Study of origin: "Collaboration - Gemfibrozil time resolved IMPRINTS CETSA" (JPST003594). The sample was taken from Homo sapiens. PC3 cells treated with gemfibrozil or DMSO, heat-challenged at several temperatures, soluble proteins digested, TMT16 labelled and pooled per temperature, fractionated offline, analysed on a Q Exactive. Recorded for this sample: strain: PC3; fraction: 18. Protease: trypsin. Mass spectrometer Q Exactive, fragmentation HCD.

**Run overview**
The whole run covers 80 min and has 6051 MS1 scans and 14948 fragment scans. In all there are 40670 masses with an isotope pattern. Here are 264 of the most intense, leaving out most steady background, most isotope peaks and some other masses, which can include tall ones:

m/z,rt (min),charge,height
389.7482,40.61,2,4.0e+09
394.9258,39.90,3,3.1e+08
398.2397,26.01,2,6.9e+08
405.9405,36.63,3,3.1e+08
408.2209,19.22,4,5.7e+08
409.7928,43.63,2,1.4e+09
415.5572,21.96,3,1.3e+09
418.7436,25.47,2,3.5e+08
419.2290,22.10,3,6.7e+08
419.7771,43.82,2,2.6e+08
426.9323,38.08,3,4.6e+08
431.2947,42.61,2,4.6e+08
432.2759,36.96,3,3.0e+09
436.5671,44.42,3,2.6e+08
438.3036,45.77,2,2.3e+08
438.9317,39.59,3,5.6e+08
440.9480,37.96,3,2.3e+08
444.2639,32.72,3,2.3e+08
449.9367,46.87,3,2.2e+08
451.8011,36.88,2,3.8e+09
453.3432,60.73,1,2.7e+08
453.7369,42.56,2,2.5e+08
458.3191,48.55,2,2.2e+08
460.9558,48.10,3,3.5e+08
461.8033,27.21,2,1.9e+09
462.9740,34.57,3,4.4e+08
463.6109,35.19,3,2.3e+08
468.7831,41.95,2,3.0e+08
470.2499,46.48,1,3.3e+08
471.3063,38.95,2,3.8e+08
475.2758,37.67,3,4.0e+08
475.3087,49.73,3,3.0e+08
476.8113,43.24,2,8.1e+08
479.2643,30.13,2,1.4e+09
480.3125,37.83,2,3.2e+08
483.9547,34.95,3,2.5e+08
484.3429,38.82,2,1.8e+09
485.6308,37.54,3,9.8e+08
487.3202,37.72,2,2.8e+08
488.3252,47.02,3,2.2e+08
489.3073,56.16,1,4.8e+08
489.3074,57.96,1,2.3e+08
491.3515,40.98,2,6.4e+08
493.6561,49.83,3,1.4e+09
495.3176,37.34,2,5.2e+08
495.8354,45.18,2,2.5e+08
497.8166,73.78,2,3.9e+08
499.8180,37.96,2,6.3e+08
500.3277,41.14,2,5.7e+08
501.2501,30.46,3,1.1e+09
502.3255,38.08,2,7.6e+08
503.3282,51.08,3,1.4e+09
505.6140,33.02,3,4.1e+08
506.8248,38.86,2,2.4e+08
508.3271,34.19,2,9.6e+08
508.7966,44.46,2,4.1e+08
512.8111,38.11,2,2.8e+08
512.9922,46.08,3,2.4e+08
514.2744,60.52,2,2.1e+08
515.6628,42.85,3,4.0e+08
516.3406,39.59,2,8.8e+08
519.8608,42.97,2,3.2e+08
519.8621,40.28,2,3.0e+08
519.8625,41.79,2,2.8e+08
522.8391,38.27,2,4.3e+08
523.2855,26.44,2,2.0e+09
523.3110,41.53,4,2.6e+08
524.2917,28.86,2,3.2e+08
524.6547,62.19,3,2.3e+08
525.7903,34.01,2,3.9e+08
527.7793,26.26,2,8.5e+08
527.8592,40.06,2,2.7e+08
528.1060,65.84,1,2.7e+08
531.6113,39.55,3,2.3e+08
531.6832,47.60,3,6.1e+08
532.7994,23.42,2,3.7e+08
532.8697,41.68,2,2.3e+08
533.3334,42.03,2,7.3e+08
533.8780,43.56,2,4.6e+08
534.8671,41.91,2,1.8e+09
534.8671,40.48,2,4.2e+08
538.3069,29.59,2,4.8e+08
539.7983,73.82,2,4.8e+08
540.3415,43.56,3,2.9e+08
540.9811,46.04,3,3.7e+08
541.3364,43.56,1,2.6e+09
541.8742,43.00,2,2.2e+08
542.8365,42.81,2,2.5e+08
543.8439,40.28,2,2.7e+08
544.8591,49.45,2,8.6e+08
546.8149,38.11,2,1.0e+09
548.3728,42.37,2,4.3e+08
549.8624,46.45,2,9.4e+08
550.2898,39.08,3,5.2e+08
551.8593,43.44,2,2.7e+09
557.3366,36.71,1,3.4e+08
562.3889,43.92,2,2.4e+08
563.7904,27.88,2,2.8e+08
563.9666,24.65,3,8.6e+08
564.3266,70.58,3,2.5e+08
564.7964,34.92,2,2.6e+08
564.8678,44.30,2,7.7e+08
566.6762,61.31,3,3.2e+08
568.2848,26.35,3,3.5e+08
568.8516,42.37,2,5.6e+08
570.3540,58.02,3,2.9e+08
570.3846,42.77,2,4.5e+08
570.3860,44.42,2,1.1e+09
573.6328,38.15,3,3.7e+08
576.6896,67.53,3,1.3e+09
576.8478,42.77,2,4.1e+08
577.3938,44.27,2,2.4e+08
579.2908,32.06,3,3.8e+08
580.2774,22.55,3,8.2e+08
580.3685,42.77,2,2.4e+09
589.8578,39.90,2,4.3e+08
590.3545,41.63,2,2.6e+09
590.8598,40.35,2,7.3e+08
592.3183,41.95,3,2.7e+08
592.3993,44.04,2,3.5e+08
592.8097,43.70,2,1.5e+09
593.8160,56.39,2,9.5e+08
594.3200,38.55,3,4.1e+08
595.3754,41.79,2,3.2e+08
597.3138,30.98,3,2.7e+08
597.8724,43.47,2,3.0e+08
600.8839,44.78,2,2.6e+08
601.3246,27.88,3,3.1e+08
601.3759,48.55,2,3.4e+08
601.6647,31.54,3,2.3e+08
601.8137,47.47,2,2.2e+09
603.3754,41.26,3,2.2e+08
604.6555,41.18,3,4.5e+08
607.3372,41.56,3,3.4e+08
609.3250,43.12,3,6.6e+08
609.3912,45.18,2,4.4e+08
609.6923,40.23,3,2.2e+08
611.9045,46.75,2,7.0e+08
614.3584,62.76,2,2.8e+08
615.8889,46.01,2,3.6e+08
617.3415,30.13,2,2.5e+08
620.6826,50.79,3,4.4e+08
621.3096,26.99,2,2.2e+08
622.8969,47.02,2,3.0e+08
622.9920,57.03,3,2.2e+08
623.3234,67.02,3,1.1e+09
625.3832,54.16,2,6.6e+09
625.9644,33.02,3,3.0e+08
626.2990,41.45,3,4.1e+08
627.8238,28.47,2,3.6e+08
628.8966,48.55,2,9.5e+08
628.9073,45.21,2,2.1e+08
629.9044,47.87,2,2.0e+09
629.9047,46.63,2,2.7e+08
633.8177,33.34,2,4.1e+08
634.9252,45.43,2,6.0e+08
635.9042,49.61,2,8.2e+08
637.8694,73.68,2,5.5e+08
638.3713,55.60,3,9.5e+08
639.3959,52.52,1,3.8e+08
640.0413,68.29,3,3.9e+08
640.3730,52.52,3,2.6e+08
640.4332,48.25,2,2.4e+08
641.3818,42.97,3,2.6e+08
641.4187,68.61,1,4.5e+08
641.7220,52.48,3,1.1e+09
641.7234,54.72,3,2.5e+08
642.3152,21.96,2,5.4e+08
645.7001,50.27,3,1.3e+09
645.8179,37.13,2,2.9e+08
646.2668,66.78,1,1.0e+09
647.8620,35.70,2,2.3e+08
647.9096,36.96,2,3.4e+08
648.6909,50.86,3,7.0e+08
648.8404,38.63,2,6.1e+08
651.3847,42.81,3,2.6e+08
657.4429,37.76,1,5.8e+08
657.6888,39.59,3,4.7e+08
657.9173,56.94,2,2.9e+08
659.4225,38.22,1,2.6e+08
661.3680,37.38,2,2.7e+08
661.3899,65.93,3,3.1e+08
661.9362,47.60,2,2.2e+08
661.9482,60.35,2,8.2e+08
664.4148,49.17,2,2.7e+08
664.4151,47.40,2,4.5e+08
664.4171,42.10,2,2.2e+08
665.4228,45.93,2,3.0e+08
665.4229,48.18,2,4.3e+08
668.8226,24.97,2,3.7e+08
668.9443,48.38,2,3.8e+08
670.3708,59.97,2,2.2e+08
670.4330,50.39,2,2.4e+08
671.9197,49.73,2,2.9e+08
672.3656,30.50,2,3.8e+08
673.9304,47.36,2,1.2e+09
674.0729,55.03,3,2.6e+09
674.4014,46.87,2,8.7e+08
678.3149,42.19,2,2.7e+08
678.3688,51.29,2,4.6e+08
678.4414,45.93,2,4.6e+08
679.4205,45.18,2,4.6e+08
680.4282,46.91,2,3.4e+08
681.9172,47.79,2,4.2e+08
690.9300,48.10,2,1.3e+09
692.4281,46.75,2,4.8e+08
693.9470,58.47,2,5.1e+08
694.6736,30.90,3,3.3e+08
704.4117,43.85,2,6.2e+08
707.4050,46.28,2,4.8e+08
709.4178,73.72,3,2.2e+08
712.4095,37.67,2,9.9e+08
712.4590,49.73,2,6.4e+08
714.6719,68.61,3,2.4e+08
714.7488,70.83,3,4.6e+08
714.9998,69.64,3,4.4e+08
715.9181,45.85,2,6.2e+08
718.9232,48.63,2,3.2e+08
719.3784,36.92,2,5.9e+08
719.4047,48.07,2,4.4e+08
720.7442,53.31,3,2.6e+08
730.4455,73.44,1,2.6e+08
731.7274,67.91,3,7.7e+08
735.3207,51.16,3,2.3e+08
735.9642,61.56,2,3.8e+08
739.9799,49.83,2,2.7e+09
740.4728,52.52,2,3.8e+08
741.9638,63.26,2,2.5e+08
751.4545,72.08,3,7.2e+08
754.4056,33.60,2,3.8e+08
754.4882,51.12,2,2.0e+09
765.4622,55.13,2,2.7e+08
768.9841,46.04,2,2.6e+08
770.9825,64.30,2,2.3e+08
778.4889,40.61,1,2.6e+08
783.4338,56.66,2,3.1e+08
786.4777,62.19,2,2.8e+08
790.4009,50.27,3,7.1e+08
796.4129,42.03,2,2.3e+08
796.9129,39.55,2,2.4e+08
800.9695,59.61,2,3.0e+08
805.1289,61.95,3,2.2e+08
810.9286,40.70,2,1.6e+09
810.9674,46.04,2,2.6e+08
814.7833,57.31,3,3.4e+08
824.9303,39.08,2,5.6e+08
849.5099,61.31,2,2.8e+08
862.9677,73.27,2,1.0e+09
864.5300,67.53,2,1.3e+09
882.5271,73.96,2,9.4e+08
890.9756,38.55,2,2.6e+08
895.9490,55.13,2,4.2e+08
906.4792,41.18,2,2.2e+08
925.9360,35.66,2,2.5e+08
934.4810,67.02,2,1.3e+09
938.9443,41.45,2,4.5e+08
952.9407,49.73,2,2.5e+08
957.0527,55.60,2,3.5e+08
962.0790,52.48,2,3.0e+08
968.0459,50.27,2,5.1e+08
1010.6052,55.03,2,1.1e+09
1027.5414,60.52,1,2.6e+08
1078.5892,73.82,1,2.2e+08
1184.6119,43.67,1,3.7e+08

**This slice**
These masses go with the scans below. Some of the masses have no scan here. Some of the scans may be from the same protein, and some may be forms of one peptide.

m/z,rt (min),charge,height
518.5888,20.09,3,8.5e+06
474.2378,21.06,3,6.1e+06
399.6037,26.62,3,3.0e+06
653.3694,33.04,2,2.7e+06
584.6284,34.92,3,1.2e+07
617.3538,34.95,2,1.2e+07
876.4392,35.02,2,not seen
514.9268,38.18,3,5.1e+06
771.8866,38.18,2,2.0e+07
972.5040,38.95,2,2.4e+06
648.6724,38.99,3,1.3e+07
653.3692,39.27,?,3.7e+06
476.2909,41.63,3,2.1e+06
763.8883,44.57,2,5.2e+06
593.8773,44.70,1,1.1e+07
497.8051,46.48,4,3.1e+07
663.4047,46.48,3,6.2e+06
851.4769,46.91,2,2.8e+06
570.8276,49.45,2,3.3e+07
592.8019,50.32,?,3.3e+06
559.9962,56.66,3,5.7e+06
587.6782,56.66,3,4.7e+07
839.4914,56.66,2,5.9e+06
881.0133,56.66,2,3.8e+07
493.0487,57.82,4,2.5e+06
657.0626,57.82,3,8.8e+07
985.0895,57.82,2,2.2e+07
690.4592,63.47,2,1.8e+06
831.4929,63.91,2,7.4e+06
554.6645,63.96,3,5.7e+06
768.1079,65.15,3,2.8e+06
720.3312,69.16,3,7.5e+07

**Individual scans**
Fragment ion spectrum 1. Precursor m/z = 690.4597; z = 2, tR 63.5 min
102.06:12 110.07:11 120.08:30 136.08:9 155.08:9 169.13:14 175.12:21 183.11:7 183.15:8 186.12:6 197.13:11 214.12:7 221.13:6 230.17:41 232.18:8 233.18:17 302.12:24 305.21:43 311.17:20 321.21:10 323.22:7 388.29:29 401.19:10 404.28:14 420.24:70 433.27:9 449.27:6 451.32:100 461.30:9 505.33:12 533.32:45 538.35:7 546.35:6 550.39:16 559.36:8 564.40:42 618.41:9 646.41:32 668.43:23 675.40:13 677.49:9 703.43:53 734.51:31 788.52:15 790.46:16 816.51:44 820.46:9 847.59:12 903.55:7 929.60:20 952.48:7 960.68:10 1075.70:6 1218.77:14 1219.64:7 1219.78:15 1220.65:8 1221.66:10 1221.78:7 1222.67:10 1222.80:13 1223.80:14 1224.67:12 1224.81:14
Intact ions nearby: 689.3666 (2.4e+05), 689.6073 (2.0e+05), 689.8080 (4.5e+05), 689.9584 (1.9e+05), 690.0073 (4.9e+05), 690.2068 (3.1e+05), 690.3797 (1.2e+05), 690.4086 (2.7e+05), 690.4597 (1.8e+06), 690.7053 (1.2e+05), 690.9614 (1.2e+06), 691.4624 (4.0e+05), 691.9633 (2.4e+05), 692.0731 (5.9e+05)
Fragment matches: 305.21 -> intact tag, 420.24 -> b1+, 451.32 -> y1+, 505.33 -> a2+, 533.32 -> b2+, 564.40 -> y2+, 618.41 -> a3+, 646.41 -> b3+, 677.49 -> y3+, 703.43 -> b4+, 734.51 -> y4+, 788.52 -> a5+, 816.51 -> b5+, 847.59 -> y5+, 929.60 -> b6+, 960.68 -> y6+
Match: [+304.2071]-DLLGIIK[+304.2071]
Certainty: low, 50%
Competing matches: [+304.2071]-DLLGLLK[+304.2071] [low, 50%]
Mass alone cannot separate the I and L versions.

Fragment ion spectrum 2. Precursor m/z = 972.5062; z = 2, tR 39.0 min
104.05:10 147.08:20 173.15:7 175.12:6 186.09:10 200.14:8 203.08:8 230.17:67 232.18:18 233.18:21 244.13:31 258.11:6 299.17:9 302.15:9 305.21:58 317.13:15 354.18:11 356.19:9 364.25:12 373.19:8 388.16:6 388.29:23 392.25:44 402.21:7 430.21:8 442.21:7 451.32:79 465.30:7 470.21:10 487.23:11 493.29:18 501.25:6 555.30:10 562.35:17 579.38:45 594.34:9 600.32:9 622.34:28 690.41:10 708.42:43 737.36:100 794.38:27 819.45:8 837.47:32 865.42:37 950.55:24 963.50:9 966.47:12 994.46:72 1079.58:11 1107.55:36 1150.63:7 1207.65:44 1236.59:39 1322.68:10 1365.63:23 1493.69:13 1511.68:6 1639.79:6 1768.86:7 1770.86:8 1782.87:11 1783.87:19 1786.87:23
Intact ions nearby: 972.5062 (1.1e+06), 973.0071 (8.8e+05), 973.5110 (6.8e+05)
Fragment matches: 258.11 -> EQ internal, 305.21 -> intact tag, 364.25 -> a1+, 392.25 -> b1+, 451.32 -> y1+, 465.30 -> a2+, 493.29 -> b2+, 562.35 -> y2-NH3+, 579.38 -> y2+, 594.34 -> a3+, 622.34 -> b3+, 690.41 -> y3-H2O+, 708.42 -> y3+, 737.36 -> b4+, 794.38 -> b5+, 819.45 -> y4-H2O+, 837.47 -> y4+, 865.42 -> b6+, 950.55 -> y5+, 963.50 -> precursor-H2O++, 966.47 -> a7+, 994.46 -> b7+, 1079.58 -> y6+, 1107.55 -> b8+, 1150.63 -> y7+, 1207.65 -> y8+, 1236.59 -> b9+, 1322.68 -> y9+, 1365.63 -> b10+, 1493.69 -> b11+
Match: [+304.2071]-STEDGAELEEQK[+304.2071]
Certainty: very high, 99%
Competing matches: nothing close

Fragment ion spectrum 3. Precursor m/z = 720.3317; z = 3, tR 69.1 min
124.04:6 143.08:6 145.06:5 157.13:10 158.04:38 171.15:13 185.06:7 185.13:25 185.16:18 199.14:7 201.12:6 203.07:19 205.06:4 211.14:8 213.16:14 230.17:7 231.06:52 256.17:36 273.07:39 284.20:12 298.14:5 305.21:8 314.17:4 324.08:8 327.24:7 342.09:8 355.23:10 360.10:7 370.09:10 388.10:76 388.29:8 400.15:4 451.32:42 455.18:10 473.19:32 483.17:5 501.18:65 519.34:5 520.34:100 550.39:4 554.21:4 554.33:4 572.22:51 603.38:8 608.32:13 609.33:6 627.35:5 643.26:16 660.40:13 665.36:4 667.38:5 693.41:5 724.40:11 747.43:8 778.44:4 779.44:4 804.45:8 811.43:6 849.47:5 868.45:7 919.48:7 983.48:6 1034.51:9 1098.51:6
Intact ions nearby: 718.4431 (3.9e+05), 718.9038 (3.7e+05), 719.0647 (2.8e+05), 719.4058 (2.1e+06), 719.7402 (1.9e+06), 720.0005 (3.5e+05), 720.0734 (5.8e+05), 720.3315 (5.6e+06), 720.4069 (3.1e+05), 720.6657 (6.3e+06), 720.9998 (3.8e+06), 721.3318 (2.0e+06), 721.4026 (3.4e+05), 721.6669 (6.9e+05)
Fragment matches: no assignments
Match: no peptide assigned

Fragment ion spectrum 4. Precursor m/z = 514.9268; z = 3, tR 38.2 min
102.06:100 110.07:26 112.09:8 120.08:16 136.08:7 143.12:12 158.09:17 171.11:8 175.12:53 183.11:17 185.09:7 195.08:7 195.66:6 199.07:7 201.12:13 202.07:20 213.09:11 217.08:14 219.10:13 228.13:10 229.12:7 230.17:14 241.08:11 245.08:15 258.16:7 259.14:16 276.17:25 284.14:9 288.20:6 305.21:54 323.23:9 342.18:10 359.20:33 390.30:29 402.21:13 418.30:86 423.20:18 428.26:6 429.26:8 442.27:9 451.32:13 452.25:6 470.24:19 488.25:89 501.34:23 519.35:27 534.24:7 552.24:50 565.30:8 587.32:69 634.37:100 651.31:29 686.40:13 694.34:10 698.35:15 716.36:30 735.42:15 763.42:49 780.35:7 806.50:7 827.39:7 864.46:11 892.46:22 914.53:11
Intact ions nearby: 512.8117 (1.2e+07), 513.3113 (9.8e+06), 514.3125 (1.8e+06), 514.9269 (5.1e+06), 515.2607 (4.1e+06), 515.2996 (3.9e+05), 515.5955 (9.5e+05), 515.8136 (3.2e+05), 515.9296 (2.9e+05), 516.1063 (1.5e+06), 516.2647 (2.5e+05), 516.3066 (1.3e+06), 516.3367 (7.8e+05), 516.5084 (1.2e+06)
Fragment matches: 102.06 -> imm(E), 112.09 -> imm(R-NH3), 158.09 -> y1-NH3+, 175.12 -> y1+, 199.07 -> TD-H2O internal, 201.12 -> EV-CO internal, 217.08 -> TD internal, 229.12 -> EV internal, 245.08 -> DE internal, 258.16 -> y2-H2O+, 259.14 -> y2-NH3+, 276.17 -> y2+, 305.21 -> intact tag, 359.20 -> y3-CH4SO+, 390.30 -> a1+, 418.30 -> b1+, 423.20 -> y3+, 488.25 -> y4-CH4SO+, 501.34 -> b2-H2O+, 519.35 -> b2+, 534.24 -> y4-H2O+, 552.24 -> y4+, 587.32 -> y5-CH4SO+, 634.37 -> b3+, 651.31 -> y5+, 716.36 -> y6-CH4SO+, 735.42 -> a4+, 763.42 -> b4+, 780.35 -> y6+, 864.46 -> a5+, 892.46 -> b5+
Match: [+304.2071]-LTDEEVEM[+15.9949]TR
Certainty: very high, 99%
Competing matches: nothing close

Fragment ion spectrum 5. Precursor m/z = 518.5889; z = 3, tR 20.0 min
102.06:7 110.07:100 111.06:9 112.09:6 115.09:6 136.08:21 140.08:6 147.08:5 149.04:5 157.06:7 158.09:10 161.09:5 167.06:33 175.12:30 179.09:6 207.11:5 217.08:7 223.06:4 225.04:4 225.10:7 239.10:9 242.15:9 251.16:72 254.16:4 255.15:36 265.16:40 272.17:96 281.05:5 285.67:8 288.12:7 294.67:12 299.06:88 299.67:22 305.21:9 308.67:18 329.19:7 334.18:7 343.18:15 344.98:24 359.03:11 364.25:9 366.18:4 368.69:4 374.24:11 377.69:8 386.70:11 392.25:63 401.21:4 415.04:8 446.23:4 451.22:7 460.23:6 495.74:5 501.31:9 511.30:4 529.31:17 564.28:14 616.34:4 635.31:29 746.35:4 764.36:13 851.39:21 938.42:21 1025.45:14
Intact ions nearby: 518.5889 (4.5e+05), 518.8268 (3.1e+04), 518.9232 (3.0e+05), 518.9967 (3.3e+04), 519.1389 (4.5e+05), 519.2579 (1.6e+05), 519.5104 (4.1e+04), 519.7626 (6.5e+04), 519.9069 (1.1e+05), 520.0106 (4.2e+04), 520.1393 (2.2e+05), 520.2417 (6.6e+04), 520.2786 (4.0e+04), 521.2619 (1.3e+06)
Fragment matches: 102.06 -> imm(E), 110.07 -> imm(H), 112.09 -> imm(R-NH3), 136.08 -> imm(Y), 158.09 -> y1-NH3+, 175.12 -> y1+, 217.08 -> SE internal, 225.10 -> HS internal, 254.16 -> y2-H2O+, 255.15 -> y2-NH3+, 265.16 -> b2++, 272.17 -> y2+, 288.12 -> SEA internal, 299.67 -> b3-H2O++, 305.21 -> intact tag, 308.67 -> b3++, 343.18 -> b4-H2O++, 364.25 -> a1+, 386.70 -> b5-H2O++, 392.25 -> b1+, 401.21 -> y3+, 451.22 -> b6-H2O++, 460.23 -> b6++, 495.74 -> b7++, 501.31 -> a2+, 511.30 -> b2-H2O+, 529.31 -> b2+, 564.28 -> y4+, 616.34 -> b3+, 635.31 -> y5+, 746.35 -> y6-H2O+, 764.36 -> y6+, 851.39 -> y7+, 938.42 -> y8+, 1025.45 -> y9+
Match: [+304.2071]-SHSSSEAYEPR
Certainty: very high, 99%
Competing matches: nothing close

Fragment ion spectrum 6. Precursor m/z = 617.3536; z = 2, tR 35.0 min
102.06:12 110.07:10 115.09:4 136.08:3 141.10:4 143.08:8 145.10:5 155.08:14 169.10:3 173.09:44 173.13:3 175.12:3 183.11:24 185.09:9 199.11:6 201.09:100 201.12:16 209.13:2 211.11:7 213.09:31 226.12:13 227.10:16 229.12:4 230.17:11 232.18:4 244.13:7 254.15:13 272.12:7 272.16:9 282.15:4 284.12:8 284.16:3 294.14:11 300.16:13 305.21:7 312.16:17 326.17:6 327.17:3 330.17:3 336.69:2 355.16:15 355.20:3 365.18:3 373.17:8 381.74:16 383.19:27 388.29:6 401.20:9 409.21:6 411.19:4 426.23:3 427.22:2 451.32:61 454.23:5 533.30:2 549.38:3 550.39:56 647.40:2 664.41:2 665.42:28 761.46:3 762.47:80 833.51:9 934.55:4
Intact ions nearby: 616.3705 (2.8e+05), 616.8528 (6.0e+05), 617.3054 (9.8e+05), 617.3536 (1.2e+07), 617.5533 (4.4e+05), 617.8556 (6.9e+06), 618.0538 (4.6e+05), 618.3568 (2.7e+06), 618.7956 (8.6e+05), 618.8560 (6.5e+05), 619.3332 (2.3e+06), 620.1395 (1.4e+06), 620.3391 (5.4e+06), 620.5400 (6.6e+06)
Fragment matches: 102.06 -> imm(E), 141.10 -> AP-CO internal, 169.10 -> AP internal, 173.09 -> a2+, 173.13 -> VT-CO internal, 183.11 -> VT-H2O internal, 185.09 -> PD-CO internal, 201.09 -> b2+, 201.12 -> VT internal, 211.11 -> EV-H2O internal, 213.09 -> PD internal, 229.12 -> EV internal, 272.16 -> a3+, 282.15 -> b3-H2O+, 284.12 -> APD internal, 300.16 -> b3+, 305.21 -> intact tag, 312.16 -> PDV internal, 330.17 -> EVT internal, 381.74 -> y4++, 383.19 -> b4-H2O+, 401.20 -> b4+, 451.32 -> y1+, 454.23 -> b5-H2O+, 550.39 -> y2+, 647.40 -> y3-H2O+, 665.42 -> y3+, 762.47 -> y4+, 833.51 -> y5+, 934.55 -> y6+
Match: AEVTAPDVK[+304.2071]
Certainty: very high, 99%
Competing matches: nothing close

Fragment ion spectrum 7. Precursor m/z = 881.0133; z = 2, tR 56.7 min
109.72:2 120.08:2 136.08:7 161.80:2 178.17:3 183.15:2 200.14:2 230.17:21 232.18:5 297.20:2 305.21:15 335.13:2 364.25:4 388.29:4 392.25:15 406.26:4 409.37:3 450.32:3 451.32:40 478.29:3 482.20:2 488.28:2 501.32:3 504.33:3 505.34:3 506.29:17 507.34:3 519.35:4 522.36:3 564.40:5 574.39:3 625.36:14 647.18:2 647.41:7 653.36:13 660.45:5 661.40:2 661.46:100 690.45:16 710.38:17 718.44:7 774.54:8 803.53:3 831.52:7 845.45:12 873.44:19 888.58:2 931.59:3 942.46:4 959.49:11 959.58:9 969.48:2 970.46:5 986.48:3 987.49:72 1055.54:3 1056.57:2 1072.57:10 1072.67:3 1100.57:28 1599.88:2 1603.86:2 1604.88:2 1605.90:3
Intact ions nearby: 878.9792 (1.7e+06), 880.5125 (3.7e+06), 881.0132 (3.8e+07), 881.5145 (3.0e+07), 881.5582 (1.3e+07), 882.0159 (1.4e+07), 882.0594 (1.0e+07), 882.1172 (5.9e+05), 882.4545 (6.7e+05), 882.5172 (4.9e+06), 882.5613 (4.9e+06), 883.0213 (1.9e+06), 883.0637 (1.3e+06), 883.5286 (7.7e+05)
Fragment matches: 120.08 -> imm(F), 136.08 -> imm(Y), 305.21 -> intact tag, 335.13 -> GYN internal, 364.25 -> a1+, 392.25 -> b1+, 451.32 -> y1+, 478.29 -> a2+, 482.20 -> NFGY internal, 488.28 -> b2-H2O+, 506.29 -> b2+, 564.40 -> y2+, 625.36 -> a3+, 653.36 -> b3+, 661.46 -> y3+, 710.38 -> b4+, 774.54 -> y4+, 845.45 -> a5+, 873.44 -> b5+, 888.58 -> y5+, 959.49 -> a6+, 969.48 -> b6-H2O+, 970.46 -> b6-NH3+, 987.49 -> b6+, 1072.57 -> a7+, 1100.57 -> b7+
Match: [+304.2071]-SNFGYNIPLK[+304.2071]
Certainty: very high, 99%
Competing matches: nothing close

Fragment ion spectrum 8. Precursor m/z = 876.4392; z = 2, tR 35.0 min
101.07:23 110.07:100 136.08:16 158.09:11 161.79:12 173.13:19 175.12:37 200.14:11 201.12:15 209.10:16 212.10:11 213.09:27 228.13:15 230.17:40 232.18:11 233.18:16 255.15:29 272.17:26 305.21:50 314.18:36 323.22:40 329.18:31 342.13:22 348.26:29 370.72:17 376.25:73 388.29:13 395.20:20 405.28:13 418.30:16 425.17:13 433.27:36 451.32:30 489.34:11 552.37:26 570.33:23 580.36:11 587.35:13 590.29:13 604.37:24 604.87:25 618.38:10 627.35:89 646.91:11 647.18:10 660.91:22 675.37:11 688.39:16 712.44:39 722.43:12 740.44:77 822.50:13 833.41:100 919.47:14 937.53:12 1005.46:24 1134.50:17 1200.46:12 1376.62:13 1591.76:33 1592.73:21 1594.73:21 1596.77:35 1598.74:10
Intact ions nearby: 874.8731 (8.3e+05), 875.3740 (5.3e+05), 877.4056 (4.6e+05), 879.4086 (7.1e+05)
Fragment matches: 158.09 -> y1-NH3+, 175.12 -> y1+, 255.15 -> y2-NH3+, 272.17 -> y2+, 305.21 -> intact tag, 348.26 -> a1+, 376.25 -> b1+, 489.34 -> b2+, 590.29 -> y6+, 618.38 -> b3+, 833.41 -> y9+, 919.47 -> b6+, 1005.46 -> y11+, 1134.50 -> y12+, 1376.62 -> y14+
Match: [+304.2071]-ALEEGDGSVSGSSPR
Certainty: very high, 99%
Competing matches: nothing close

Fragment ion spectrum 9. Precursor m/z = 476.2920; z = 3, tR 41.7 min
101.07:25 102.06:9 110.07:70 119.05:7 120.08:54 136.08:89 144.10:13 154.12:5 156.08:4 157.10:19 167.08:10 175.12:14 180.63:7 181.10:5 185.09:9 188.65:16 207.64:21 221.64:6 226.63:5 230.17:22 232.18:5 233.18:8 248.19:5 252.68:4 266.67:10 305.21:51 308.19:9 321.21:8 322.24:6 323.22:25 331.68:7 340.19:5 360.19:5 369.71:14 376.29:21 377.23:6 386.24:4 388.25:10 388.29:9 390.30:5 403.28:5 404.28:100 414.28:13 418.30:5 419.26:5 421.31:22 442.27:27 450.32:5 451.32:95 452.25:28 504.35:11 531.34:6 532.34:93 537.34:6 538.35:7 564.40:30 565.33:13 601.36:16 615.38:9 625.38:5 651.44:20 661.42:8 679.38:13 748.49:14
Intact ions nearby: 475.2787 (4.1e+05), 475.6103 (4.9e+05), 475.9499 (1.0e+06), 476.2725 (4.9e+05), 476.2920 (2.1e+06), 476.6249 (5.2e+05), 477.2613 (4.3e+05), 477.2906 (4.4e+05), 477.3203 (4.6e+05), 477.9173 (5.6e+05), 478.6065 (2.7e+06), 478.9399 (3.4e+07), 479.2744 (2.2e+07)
Fragment matches: 101.07 -> imm(Q), 305.21 -> intact tag, 376.29 -> a1+, 404.28 -> b1+, 451.32 -> y1+, 504.35 -> a2+, 532.34 -> b2+, 564.40 -> y2+, 615.38 -> b3-CH4SO+, 651.44 -> y3+, 679.38 -> b3+, 748.49 -> y4+
Match: [+304.2071]-VQM[+15.9949]PSLK[+304.2071]
Certainty: very high, 99%
Competing matches: nothing close

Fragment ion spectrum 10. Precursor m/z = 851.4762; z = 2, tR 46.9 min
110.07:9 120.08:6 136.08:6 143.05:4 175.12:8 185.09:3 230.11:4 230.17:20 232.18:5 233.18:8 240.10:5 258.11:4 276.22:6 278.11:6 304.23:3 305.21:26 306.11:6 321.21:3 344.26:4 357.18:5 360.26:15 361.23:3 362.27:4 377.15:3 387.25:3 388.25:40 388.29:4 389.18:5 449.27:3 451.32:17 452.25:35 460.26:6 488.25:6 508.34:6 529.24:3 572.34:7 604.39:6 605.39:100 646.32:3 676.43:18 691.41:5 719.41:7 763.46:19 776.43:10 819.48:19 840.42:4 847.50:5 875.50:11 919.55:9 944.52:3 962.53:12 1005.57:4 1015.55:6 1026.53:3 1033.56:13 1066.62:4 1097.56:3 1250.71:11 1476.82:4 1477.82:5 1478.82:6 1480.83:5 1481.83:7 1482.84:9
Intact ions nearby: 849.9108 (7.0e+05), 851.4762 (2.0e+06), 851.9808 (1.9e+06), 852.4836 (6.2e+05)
Fragment matches: 120.08 -> imm(F), 305.21 -> intact tag, 389.18 -> PSFG internal, 451.32 -> y1+, 452.25 -> b1+, 488.25 -> PSFGV internal, 508.34 -> y2+, 572.34 -> b3-CH4SO+, 605.39 -> y3+, 676.43 -> y4+, 719.41 -> b4-CH4SO+, 763.46 -> y5+, 776.43 -> b5-CH4SO+, 819.48 -> precursor-CH4SO++, 840.42 -> b5+, 875.50 -> b6-CH4SO+, 919.55 -> y7+, 962.53 -> b7-CH4SO+, 1026.53 -> b7+, 1033.56 -> b8-CH4SO+, 1066.62 -> y8+, 1097.56 -> b8+, 1250.71 -> y10+
Match: [+304.2071]-M[+15.9949]PSFGVSAPGK[+304.2071]
Certainty: very high, 99%
Competing matches: nothing close

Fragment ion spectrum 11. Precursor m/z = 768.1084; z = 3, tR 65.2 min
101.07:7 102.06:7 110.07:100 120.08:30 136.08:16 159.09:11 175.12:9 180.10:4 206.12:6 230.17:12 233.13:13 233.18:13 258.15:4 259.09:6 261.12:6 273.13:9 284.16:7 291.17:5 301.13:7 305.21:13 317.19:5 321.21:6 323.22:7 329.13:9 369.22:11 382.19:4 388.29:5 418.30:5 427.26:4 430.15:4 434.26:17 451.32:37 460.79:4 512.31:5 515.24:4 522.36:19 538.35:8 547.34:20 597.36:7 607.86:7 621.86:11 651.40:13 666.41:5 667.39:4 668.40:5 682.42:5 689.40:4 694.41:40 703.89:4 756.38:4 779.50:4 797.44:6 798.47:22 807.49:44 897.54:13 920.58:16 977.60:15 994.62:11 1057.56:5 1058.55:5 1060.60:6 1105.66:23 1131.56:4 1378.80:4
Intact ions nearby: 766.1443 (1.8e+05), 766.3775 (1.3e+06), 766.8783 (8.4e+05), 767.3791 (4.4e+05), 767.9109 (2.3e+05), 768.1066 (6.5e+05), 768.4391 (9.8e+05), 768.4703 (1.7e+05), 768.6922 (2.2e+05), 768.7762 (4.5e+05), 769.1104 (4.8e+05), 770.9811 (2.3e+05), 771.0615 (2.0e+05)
Fragment matches: 101.07 -> imm(Q), 102.06 -> imm(E), 110.07 -> imm(H), 120.08 -> imm(F), 136.08 -> imm(Y), 273.13 -> HY-CO internal, 301.13 -> HY internal, 305.21 -> intact tag, 434.26 -> b1+, 451.32 -> y1+, 522.36 -> y2+, 547.34 -> b2+, 621.86 -> b8++, 651.40 -> y3+, 666.41 -> a3+, 694.41 -> b3+, 779.50 -> a4+, 798.47 -> y4+, 807.49 -> b4+, 897.54 -> y5+, 920.58 -> b5+, 977.60 -> b6+, 1060.60 -> y6+, 1105.66 -> b7+
Match: [+304.2071]-ELFLLGQHYVFEAK[+304.2071]
Certainty: very high, 99%
Competing matches: nothing close

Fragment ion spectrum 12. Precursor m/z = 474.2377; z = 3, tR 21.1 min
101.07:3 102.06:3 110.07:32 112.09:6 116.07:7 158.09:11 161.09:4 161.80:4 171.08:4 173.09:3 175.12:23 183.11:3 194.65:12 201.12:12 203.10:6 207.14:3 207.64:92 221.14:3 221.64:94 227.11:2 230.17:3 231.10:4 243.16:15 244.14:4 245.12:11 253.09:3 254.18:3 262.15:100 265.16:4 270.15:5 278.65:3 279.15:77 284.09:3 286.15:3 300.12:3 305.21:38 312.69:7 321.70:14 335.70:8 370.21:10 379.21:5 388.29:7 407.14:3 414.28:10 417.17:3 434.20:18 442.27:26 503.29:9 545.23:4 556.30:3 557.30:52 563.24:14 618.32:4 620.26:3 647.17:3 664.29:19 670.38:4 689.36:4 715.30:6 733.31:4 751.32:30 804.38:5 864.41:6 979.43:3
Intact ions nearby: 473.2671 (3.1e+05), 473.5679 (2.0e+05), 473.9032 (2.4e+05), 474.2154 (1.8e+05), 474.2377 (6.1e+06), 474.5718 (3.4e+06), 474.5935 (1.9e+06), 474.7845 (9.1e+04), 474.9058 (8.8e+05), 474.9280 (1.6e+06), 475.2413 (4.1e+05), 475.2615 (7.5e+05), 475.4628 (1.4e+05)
Fragment matches: 102.06 -> imm(E), 110.07 -> imm(H), 112.09 -> imm(R-NH3), 158.09 -> y1-NH3+, 175.12 -> y1+, 183.11 -> LS-H2O internal, 201.12 -> LS internal, 203.10 -> TE-CO internal, 221.64 -> b1++, 231.10 -> TE internal, 244.14 -> y2-H2O+, 245.12 -> y2-NH3+, 262.15 -> y2+, 270.15 -> b2-H2O++, 279.15 -> b2++, 305.21 -> intact tag, 335.70 -> b3++, 370.21 -> b4-H2O++, 379.21 -> b4++, 414.28 -> a1+, 417.17 -> y4-NH3+, 434.20 -> y4+, 442.27 -> b1+, 545.23 -> y5-H2O+, 557.30 -> b2+, 563.24 -> y5+, 664.29 -> y6+, 670.38 -> b3+, 733.31 -> y7-H2O+, 751.32 -> y7+, 864.41 -> y8+, 979.43 -> y9+
Match: [+304.2071]-HDLSTEGDSR
Certainty: very high, 99%
Competing matches: nothing close

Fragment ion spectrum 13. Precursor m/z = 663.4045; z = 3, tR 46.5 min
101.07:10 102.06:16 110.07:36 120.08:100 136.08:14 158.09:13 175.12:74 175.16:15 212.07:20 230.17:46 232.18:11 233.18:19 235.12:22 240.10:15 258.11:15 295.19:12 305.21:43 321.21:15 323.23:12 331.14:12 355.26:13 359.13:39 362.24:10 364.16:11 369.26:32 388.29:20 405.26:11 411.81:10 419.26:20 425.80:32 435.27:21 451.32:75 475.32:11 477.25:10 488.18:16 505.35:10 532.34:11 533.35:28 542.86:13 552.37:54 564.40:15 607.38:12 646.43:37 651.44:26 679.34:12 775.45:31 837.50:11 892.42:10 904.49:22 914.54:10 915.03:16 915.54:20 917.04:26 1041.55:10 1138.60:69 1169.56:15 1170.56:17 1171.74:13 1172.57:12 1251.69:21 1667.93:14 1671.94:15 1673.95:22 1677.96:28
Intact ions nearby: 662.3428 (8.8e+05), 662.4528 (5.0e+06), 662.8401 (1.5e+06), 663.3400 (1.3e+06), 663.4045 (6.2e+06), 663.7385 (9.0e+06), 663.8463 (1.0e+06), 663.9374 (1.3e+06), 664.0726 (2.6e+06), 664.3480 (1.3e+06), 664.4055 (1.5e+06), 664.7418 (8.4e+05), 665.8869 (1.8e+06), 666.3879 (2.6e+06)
Fragment matches: 102.06 -> imm(E), 110.07 -> imm(H), 158.09 -> y1-NH3+, 175.12 -> y1+, 305.21 -> intact tag, 364.16 -> PHE internal, 369.26 -> b1++, 425.80 -> b2++, 477.25 -> LPHE internal, 542.86 -> b4++, 607.38 -> b5++, 775.45 -> y6+, 904.49 -> y7+, 1041.55 -> y8+, 1138.60 -> y9+, 1251.69 -> y10+
Match: [+304.2071]-K[+304.2071]LPHELC[+57.0215]TLIR
Certainty: very high, 99%
Competing matches: nothing close

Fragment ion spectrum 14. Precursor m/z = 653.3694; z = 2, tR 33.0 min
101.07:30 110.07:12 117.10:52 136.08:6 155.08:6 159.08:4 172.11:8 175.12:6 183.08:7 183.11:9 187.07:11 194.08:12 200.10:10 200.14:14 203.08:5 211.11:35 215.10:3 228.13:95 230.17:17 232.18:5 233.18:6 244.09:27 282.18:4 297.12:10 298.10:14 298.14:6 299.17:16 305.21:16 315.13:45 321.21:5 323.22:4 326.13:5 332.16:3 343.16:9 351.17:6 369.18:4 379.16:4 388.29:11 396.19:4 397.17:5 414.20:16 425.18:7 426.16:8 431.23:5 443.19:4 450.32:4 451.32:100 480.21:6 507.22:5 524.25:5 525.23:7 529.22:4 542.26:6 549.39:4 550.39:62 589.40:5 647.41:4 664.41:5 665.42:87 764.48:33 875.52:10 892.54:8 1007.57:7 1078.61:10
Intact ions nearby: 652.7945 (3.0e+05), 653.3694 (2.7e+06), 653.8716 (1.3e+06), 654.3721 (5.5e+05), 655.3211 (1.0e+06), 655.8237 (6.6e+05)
Fragment matches: 101.07 -> imm(Q), 159.08 -> AD-CO internal, 172.11 -> QA-CO internal, 187.07 -> AD internal, 200.10 -> QA internal, 200.14 -> a2+, 211.11 -> b2-NH3+, 215.10 -> VD internal, 228.13 -> b2+, 244.09 -> DQ internal, 299.17 -> b3+, 305.21 -> intact tag, 315.13 -> QAD internal, 343.16 -> DQV internal, 396.19 -> b4-H2O+, 397.17 -> b4-NH3+, 414.20 -> b4+, 443.19 -> QADQ internal, 451.32 -> y1+, 524.25 -> b5-H2O+, 525.23 -> b5-NH3+, 542.26 -> b5+, 550.39 -> y2+, 647.41 -> y3-H2O+, 665.42 -> y3+, 764.48 -> y4+, 875.52 -> y5-NH3+, 892.54 -> y5+, 1007.57 -> y6+, 1078.61 -> y7+
Match: VQADQVDVK[+304.2071]
Certainty: very high, 99%
Competing matches: nothing close

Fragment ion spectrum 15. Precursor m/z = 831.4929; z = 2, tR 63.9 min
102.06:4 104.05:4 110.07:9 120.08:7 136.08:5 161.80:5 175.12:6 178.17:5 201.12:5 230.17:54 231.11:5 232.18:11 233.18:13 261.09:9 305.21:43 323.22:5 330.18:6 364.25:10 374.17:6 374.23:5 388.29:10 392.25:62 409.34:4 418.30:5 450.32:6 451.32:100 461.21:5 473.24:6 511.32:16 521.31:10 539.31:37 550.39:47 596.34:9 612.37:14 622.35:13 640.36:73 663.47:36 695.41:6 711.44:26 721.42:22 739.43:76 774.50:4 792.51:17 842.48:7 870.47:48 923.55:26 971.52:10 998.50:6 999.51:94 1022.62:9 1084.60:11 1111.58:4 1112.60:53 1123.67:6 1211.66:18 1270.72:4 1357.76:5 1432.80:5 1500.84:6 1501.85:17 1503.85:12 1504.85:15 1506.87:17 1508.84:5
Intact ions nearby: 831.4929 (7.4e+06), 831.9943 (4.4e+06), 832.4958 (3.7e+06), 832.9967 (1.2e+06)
Fragment matches: 102.06 -> imm(E), 104.05 -> imm(M), 120.08 -> imm(F), 201.12 -> TV internal, 261.09 -> ME internal, 305.21 -> intact tag, 364.25 -> a1+, 374.17 -> MEL internal, 392.25 -> b1+, 451.32 -> y1+, 461.21 -> TVME internal, 473.24 -> VMEL internal, 511.32 -> a2+, 521.31 -> b2-H2O+, 539.31 -> b2+, 550.39 -> y2+, 612.37 -> a3+, 622.35 -> b3-H2O+, 640.36 -> b3+, 663.47 -> y3+, 711.44 -> a4+, 721.42 -> b4-H2O+, 739.43 -> b4+, 774.50 -> y4-H2O+, 792.51 -> y4+, 842.48 -> a5+, 870.47 -> b5+, 923.55 -> y5+, 971.52 -> a6+, 999.51 -> b6+, 1022.62 -> y6+, 1084.60 -> a7+, 1112.60 -> b7+, 1123.67 -> y7+, 1211.66 -> b8+
Match: [+304.2071]-SFTVMELVK[+304.2071]
Certainty: very high, 99%
Competing matches: nothing close

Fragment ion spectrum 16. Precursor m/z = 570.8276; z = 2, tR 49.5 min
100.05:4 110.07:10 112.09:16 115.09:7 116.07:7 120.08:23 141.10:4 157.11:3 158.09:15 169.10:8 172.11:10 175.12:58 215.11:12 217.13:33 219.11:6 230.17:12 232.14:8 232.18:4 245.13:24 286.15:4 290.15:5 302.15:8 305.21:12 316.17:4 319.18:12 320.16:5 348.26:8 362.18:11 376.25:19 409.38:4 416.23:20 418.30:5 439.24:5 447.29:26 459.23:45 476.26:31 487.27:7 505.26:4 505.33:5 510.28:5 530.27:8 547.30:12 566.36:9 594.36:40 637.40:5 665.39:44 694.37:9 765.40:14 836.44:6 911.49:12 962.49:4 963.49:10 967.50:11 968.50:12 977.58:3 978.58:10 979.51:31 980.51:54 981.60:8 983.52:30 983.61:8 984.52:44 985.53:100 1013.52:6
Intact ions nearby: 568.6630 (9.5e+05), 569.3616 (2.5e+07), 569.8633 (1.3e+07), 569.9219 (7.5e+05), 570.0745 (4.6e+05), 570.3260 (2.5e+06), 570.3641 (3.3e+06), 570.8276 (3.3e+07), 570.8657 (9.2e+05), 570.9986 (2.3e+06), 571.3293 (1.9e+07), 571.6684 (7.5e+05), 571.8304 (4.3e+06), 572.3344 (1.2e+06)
Fragment matches: 112.09 -> imm(R-NH3), 120.08 -> imm(F), 157.11 -> y1-H2O+, 158.09 -> y1-NH3+, 175.12 -> y1+, 215.11 -> y2-NH3+, 232.14 -> y2+, 290.15 -> AFA internal, 302.15 -> PFG internal, 305.21 -> intact tag, 316.17 -> FAP internal, 348.26 -> a1+, 362.18 -> y3-NH3+, 376.25 -> b1+, 447.29 -> b2+, 459.23 -> y4-NH3+, 476.26 -> y4+, 530.27 -> y5-NH3+, 547.30 -> y5+, 566.36 -> a3+, 594.36 -> b3+, 637.40 -> a4+, 665.39 -> b4+, 694.37 -> y6+, 765.40 -> y7+
Match: [+304.2071]-AAFAPFGR
Certainty: very high, 99%
Competing matches: nothing close

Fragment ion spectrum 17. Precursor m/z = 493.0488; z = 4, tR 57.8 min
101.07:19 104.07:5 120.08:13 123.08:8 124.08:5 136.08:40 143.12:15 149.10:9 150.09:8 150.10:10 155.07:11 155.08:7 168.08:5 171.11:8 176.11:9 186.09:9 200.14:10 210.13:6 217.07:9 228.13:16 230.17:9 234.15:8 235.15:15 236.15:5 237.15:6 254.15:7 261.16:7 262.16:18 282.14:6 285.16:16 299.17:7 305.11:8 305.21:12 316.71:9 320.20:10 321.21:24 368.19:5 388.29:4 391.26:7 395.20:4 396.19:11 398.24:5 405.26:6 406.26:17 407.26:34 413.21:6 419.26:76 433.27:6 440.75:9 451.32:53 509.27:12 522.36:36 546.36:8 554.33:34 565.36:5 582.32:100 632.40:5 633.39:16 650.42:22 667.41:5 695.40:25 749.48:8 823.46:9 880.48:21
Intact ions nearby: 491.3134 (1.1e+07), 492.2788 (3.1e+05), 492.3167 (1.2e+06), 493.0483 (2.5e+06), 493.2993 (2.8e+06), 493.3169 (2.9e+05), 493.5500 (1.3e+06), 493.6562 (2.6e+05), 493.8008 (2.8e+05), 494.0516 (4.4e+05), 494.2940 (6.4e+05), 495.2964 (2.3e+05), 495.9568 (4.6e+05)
Fragment matches: 101.07 -> imm(Q), 136.08 -> imm(Y), 143.12 -> GI-CO internal, 171.11 -> GI internal, 186.09 -> QG internal, 200.14 -> IN-CO internal, 228.13 -> IN internal, 285.16 -> GIN internal, 299.17 -> IQG internal, 305.21 -> intact tag, 391.26 -> a1+, 398.24 -> GINL internal, 413.21 -> QGIN internal, 419.26 -> b1+, 451.32 -> y1+, 522.36 -> y2+, 554.33 -> a2+, 582.32 -> b2+, 632.40 -> y3-H2O+, 633.39 -> y3-NH3+, 650.42 -> y3+, 667.41 -> a3+, 695.40 -> b3+, 749.48 -> y4+, 823.46 -> b4+, 880.48 -> b5+
Match: [+304.2071]-NYIQGINLVQAK[+304.2071]
Certainty: very high, 99%
Competing matches: nothing close

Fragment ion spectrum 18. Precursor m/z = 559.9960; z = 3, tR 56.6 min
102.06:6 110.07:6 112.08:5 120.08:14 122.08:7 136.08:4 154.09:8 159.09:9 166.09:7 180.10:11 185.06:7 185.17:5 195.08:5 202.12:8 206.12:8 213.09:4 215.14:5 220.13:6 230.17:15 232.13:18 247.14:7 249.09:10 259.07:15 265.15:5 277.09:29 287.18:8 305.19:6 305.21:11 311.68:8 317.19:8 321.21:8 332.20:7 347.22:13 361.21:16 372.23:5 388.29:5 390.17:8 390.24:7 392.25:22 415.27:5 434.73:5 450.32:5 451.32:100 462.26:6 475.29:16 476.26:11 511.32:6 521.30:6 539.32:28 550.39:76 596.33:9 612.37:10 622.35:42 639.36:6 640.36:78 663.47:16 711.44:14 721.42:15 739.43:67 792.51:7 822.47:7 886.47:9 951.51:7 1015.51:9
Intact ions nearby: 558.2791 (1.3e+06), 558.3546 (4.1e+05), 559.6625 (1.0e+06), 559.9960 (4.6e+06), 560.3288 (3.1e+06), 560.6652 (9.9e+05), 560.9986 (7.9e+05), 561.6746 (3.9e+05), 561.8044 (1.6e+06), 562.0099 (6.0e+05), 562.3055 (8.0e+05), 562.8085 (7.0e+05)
Against scan 15, this peptide measures about 15.99 Da heavier. Recurring here: scan 15's b1+, b2+, b3+, b4+, y1+, y2+, y3+ and y4+. Shifted by that mass: scan 15's b5+ to 886.47, b6+ to 1015.51.
Fragment matches: 102.06 -> imm(E), 120.08 -> imm(F), 249.09 -> M[+15.9949]E-CO internal, 259.07 -> M[+15.9949]E-H2O internal, 277.09 -> M[+15.9949]E internal, 305.21 -> intact tag, 390.17 -> M[+15.9949]EL internal, 392.25 -> b1+, 451.32 -> y1+, 511.32 -> a2+, 521.30 -> b2-H2O+, 539.32 -> b2+, 550.39 -> y2+, 612.37 -> a3+, 622.35 -> b3-H2O+, 640.36 -> b3+, 663.47 -> y3+, 711.44 -> a4+, 721.42 -> b4-H2O+, 739.43 -> b4+, 792.51 -> y4+, 822.47 -> b5-CH4SO+, 886.47 -> b5+, 951.51 -> b6-CH4SO+, 1015.51 -> b6+
Match: [+304.2071]-SFTVM[+15.9949]ELVK[+304.2071]
Certainty: very high, 99%
Competing matches: nothing close

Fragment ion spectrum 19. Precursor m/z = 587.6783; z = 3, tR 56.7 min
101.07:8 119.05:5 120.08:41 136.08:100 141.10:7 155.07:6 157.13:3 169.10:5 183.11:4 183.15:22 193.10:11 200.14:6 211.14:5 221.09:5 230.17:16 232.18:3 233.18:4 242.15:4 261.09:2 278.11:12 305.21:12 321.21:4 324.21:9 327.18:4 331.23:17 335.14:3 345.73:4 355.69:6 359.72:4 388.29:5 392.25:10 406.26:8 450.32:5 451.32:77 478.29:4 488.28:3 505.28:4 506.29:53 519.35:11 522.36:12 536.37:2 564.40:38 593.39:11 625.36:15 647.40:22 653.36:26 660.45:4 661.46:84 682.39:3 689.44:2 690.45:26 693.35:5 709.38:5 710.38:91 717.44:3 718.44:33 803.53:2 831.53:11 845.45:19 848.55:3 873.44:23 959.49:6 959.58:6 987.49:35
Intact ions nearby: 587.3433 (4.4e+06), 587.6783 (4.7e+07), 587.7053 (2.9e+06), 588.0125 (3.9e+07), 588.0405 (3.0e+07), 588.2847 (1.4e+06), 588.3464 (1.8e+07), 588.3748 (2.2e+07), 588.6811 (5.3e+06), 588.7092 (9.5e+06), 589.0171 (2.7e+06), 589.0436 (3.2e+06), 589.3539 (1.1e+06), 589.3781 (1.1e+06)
The same neutral mass as scan 7, in a different charge state and at about the same time. Shared peaks include that scan's b2+, b3+, b4+, b5+, b6+, y1+, y2+ and y3+.
Fragment matches: 120.08 -> imm(F), 136.08 -> imm(Y), 183.15 -> IP-CO internal, 193.10 -> GY-CO internal, 211.14 -> IP internal, 221.09 -> GY internal, 278.11 -> YN internal, 305.21 -> intact tag, 331.23 -> y3++, 335.14 -> GYN internal, 392.25 -> b1+, 451.32 -> y1+, 478.29 -> a2+, 488.28 -> b2-H2O+, 506.29 -> b2+, 564.40 -> y2+, 625.36 -> a3+, 653.36 -> b3+, 661.46 -> y3+, 682.39 -> a4+, 693.35 -> b4-NH3+, 710.38 -> b4+, 845.45 -> a5+, 873.44 -> b5+, 959.49 -> a6+, 987.49 -> b6+
Match: [+304.2071]-SNFGYNIPLK[+304.2071]
Certainty: very high, 99%
Competing matches: nothing close

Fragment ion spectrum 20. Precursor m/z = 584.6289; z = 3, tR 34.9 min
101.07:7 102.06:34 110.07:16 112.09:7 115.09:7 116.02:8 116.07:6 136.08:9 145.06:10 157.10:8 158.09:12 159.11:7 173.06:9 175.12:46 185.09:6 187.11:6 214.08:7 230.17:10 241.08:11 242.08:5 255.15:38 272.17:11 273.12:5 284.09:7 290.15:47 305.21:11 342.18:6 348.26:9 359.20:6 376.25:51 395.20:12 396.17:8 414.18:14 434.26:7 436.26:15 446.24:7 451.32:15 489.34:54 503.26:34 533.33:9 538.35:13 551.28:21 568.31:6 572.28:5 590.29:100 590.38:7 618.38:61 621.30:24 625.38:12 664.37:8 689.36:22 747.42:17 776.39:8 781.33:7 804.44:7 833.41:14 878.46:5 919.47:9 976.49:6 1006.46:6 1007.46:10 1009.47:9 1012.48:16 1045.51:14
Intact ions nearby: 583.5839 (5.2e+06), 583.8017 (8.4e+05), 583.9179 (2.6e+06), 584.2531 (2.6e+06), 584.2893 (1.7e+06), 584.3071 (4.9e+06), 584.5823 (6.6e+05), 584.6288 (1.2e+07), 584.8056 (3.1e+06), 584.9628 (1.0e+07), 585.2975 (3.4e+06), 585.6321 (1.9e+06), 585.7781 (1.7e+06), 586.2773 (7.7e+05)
The same neutral mass as scan 8, at another charge and at about the same time. Recurring here: that scan's b1+, b2+, b3+, b6+, y1+, y2+, y6+ and y9+.
Fragment matches: 102.06 -> imm(E), 112.09 -> imm(R-NH3), 145.06 -> GS internal, 157.10 -> SP-CO internal, 158.09 -> y1-NH3+, 159.11 -> SV-CO internal, 173.06 -> GD internal, 175.12 -> y1+, 185.09 -> SP internal, 187.11 -> SV internal, 255.15 -> y2-NH3+, 272.17 -> y2+, 305.21 -> intact tag, 342.18 -> y3-NH3+, 348.26 -> a1+, 359.20 -> y3+, 376.25 -> b1+, 446.24 -> y4+, 489.34 -> b2+, 503.26 -> y5+, 572.28 -> y6-H2O+, 590.29 -> y6+, 590.38 -> a3+, 618.38 -> b3+, 689.36 -> y7+, 747.42 -> b4+, 776.39 -> y8+, 804.44 -> b5+, 833.41 -> y9+, 919.47 -> b6+, 976.49 -> b7+, 1045.51 -> b8-H2O+
Match: [+304.2071]-ALEEGDGSVSGSSPR
Certainty: very high, 99%
Competing matches: nothing close

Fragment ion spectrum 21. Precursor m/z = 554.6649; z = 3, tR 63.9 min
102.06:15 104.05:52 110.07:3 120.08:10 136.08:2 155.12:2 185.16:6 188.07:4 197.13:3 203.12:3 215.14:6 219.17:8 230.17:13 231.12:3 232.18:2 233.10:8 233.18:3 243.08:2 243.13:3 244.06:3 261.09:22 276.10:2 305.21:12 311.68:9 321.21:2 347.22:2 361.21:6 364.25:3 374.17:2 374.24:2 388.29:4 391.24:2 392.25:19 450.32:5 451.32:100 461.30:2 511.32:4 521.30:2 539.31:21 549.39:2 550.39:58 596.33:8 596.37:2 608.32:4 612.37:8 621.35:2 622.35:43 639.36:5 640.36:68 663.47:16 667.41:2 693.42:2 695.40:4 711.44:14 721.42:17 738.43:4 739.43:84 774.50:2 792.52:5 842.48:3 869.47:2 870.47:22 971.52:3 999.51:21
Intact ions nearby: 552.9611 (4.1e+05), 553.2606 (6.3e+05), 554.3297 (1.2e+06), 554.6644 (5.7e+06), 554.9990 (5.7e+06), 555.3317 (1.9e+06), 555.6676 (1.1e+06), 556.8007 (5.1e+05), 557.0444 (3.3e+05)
The same neutral mass as scan 15, at another charge and at about the same time. The peaks in common include scan 15's b3+, b4+, b5+, b6+, y1+, y2+, y3+ and y4+.
Fragment matches: 102.06 -> imm(E), 104.05 -> imm(M), 120.08 -> imm(F), 203.12 -> VM-CO internal, 215.14 -> EL-CO internal, 231.12 -> VM internal, 233.10 -> ME-CO internal, 243.08 -> ME-H2O internal, 243.13 -> EL internal, 261.09 -> ME internal, 305.21 -> intact tag, 364.25 -> a1+, 374.17 -> MEL internal, 392.25 -> b1+, 451.32 -> y1+, 511.32 -> a2+, 521.30 -> b2-H2O+, 539.31 -> b2+, 550.39 -> y2+, 612.37 -> a3+, 622.35 -> b3-H2O+, 640.36 -> b3+, 663.47 -> y3+, 711.44 -> a4+, 721.42 -> b4-H2O+, 739.43 -> b4+, 774.50 -> y4-H2O+, 792.52 -> y4+, 842.48 -> a5+, 870.47 -> b5+, 971.52 -> a6+, 999.51 -> b6+
Match: [+304.2071]-SFTVMELVK[+304.2071]
Certainty: very high, 99%
Competing matches: nothing close

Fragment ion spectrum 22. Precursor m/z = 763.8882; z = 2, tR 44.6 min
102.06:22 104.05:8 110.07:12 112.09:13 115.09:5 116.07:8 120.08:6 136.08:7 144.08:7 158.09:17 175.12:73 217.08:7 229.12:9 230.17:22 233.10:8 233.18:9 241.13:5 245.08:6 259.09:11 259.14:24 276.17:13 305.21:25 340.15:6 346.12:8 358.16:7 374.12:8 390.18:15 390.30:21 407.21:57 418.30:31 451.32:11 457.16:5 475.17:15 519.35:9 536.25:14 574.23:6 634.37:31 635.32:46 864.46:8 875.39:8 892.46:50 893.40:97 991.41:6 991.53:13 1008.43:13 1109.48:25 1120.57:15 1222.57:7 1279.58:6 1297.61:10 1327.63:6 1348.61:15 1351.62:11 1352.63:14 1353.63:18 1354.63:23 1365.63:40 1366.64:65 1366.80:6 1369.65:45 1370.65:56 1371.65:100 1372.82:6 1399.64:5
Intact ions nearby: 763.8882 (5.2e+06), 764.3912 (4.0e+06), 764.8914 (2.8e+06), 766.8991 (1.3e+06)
Compared with scan 4, this peptide measures about 16.00 Da lighter. Recurring here: scan 4's b1+, b2+, b3+, b5+, y1+ and y2+. Moved by the same mass: scan 4's y3+ to 407.21, y4+ to 536.25, y5+ to 635.32.
Fragment matches: 102.06 -> imm(E), 104.05 -> imm(M), 112.09 -> imm(R-NH3), 158.09 -> y1-NH3+, 175.12 -> y1+, 217.08 -> TD internal, 229.12 -> EV internal, 233.10 -> MT internal, 245.08 -> DE internal, 259.09 -> EE internal, 259.14 -> y2-NH3+, 276.17 -> y2+, 305.21 -> intact tag, 340.15 -> EEV-H2O internal, 346.12 -> TDE internal, 358.16 -> EEV internal, 374.12 -> DEE internal, 390.18 -> y3-NH3+, 390.30 -> a1+, 407.21 -> y3+, 418.30 -> b1+, 475.17 -> TDEE internal, 519.35 -> b2+, 536.25 -> y4+, 634.37 -> b3+, 635.32 -> y5+, 864.46 -> a5+, 875.39 -> y7-H2O+, 892.46 -> b5+, 893.40 -> y7+, 991.41 -> y8-NH3+, 991.53 -> b6+, 1008.43 -> y8+, 1109.48 -> y9+, 1120.57 -> b7+
Match: [+304.2071]-LTDEEVEMTR
Certainty: very high, 99%
Competing matches: nothing close

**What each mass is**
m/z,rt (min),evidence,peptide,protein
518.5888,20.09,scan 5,[+304.2071]-SHSSSEAYEPR,AHNAK2
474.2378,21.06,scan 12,[+304.2071]-HDLSTEGDSR,AHNAK2
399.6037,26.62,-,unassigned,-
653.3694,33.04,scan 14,VQADQVDVK[+304.2071],AHNAK2
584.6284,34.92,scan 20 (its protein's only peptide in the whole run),[+304.2071]-ALEEGDGSVSGSSPR,FNBP4 (rests on one peptide)
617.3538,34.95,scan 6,AEVTAPDVK[+304.2071],AHNAK2
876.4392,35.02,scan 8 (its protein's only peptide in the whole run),[+304.2071]-ALEEGDGSVSGSSPR,FNBP4 (rests on one peptide)
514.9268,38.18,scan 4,[+304.2071]-LTDEEVEM[+15.9949]TR,PMPCA
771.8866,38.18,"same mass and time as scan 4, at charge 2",[+304.2071]-LTDEEVEM[+15.9949]TR,PMPCA
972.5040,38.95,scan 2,[+304.2071]-STEDGAELEEQK[+304.2071],AHNAK2
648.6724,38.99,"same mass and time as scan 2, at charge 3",[+304.2071]-STEDGAELEEQK[+304.2071],AHNAK2
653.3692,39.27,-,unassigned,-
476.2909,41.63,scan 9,[+304.2071]-VQM[+15.9949]PSLK[+304.2071],AHNAK2
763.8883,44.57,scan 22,[+304.2071]-LTDEEVEMTR,PMPCA
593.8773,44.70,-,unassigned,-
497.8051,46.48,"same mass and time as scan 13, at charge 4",[+304.2071]-K[+304.2071]LPHELC[+57.0215]TLIR,PMPCA
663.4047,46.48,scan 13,[+304.2071]-K[+304.2071]LPHELC[+57.0215]TLIR,PMPCA
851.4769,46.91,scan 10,[+304.2071]-M[+15.9949]PSFGVSAPGK[+304.2071],AHNAK2
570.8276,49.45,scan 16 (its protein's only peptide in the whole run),[+304.2071]-AAFAPFGR,TIA1 (rests on one peptide)
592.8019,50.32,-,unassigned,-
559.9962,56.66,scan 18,[+304.2071]-SFTVM[+15.9949]ELVK[+304.2071],LACTB2
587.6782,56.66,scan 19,[+304.2071]-SNFGYNIPLK[+304.2071],PSMA3
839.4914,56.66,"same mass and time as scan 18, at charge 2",[+304.2071]-SFTVM[+15.9949]ELVK[+304.2071],LACTB2
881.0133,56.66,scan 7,[+304.2071]-SNFGYNIPLK[+304.2071],PSMA3
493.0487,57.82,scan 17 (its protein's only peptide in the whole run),[+304.2071]-NYIQGINLVQAK[+304.2071],MRPL12 (rests on one peptide)
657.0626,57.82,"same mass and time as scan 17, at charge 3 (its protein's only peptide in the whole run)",[+304.2071]-NYIQGINLVQAK[+304.2071],MRPL12 (rests on one peptide)
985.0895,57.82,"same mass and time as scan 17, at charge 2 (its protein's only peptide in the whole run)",[+304.2071]-NYIQGINLVQAK[+304.2071],MRPL12 (rests on one peptide)
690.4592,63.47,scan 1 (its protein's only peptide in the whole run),[+304.2071]-DLLGIIK[+304.2071] (I or L uncertain),MRPS31 (or a close relative) (rests on one peptide)
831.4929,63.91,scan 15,[+304.2071]-SFTVMELVK[+304.2071],LACTB2
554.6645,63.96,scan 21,[+304.2071]-SFTVMELVK[+304.2071],LACTB2
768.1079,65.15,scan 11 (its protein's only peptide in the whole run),[+304.2071]-ELFLLGQHYVFEAK[+304.2071],KIFBP (rests on one peptide)
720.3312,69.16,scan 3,unassigned,-

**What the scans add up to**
- Scans 2, 5, 6, 9, 10, 12 and 14: 7 peptides of Protein AHNAK2 (AHNAK2, Q8IVF2). These scans cover residues 278-288, 785-793, 840-850, 1057-1065, 1249-1255, 5125-5134 and 5714-5725 of its 5795 residues.
- Scans 4, 13 and 22: 2 peptides of Mitochondrial-processing peptidase subunit alpha (PMPCA, Q10713). These scans cover residues 176-185 and 460-470 of its 525 residues.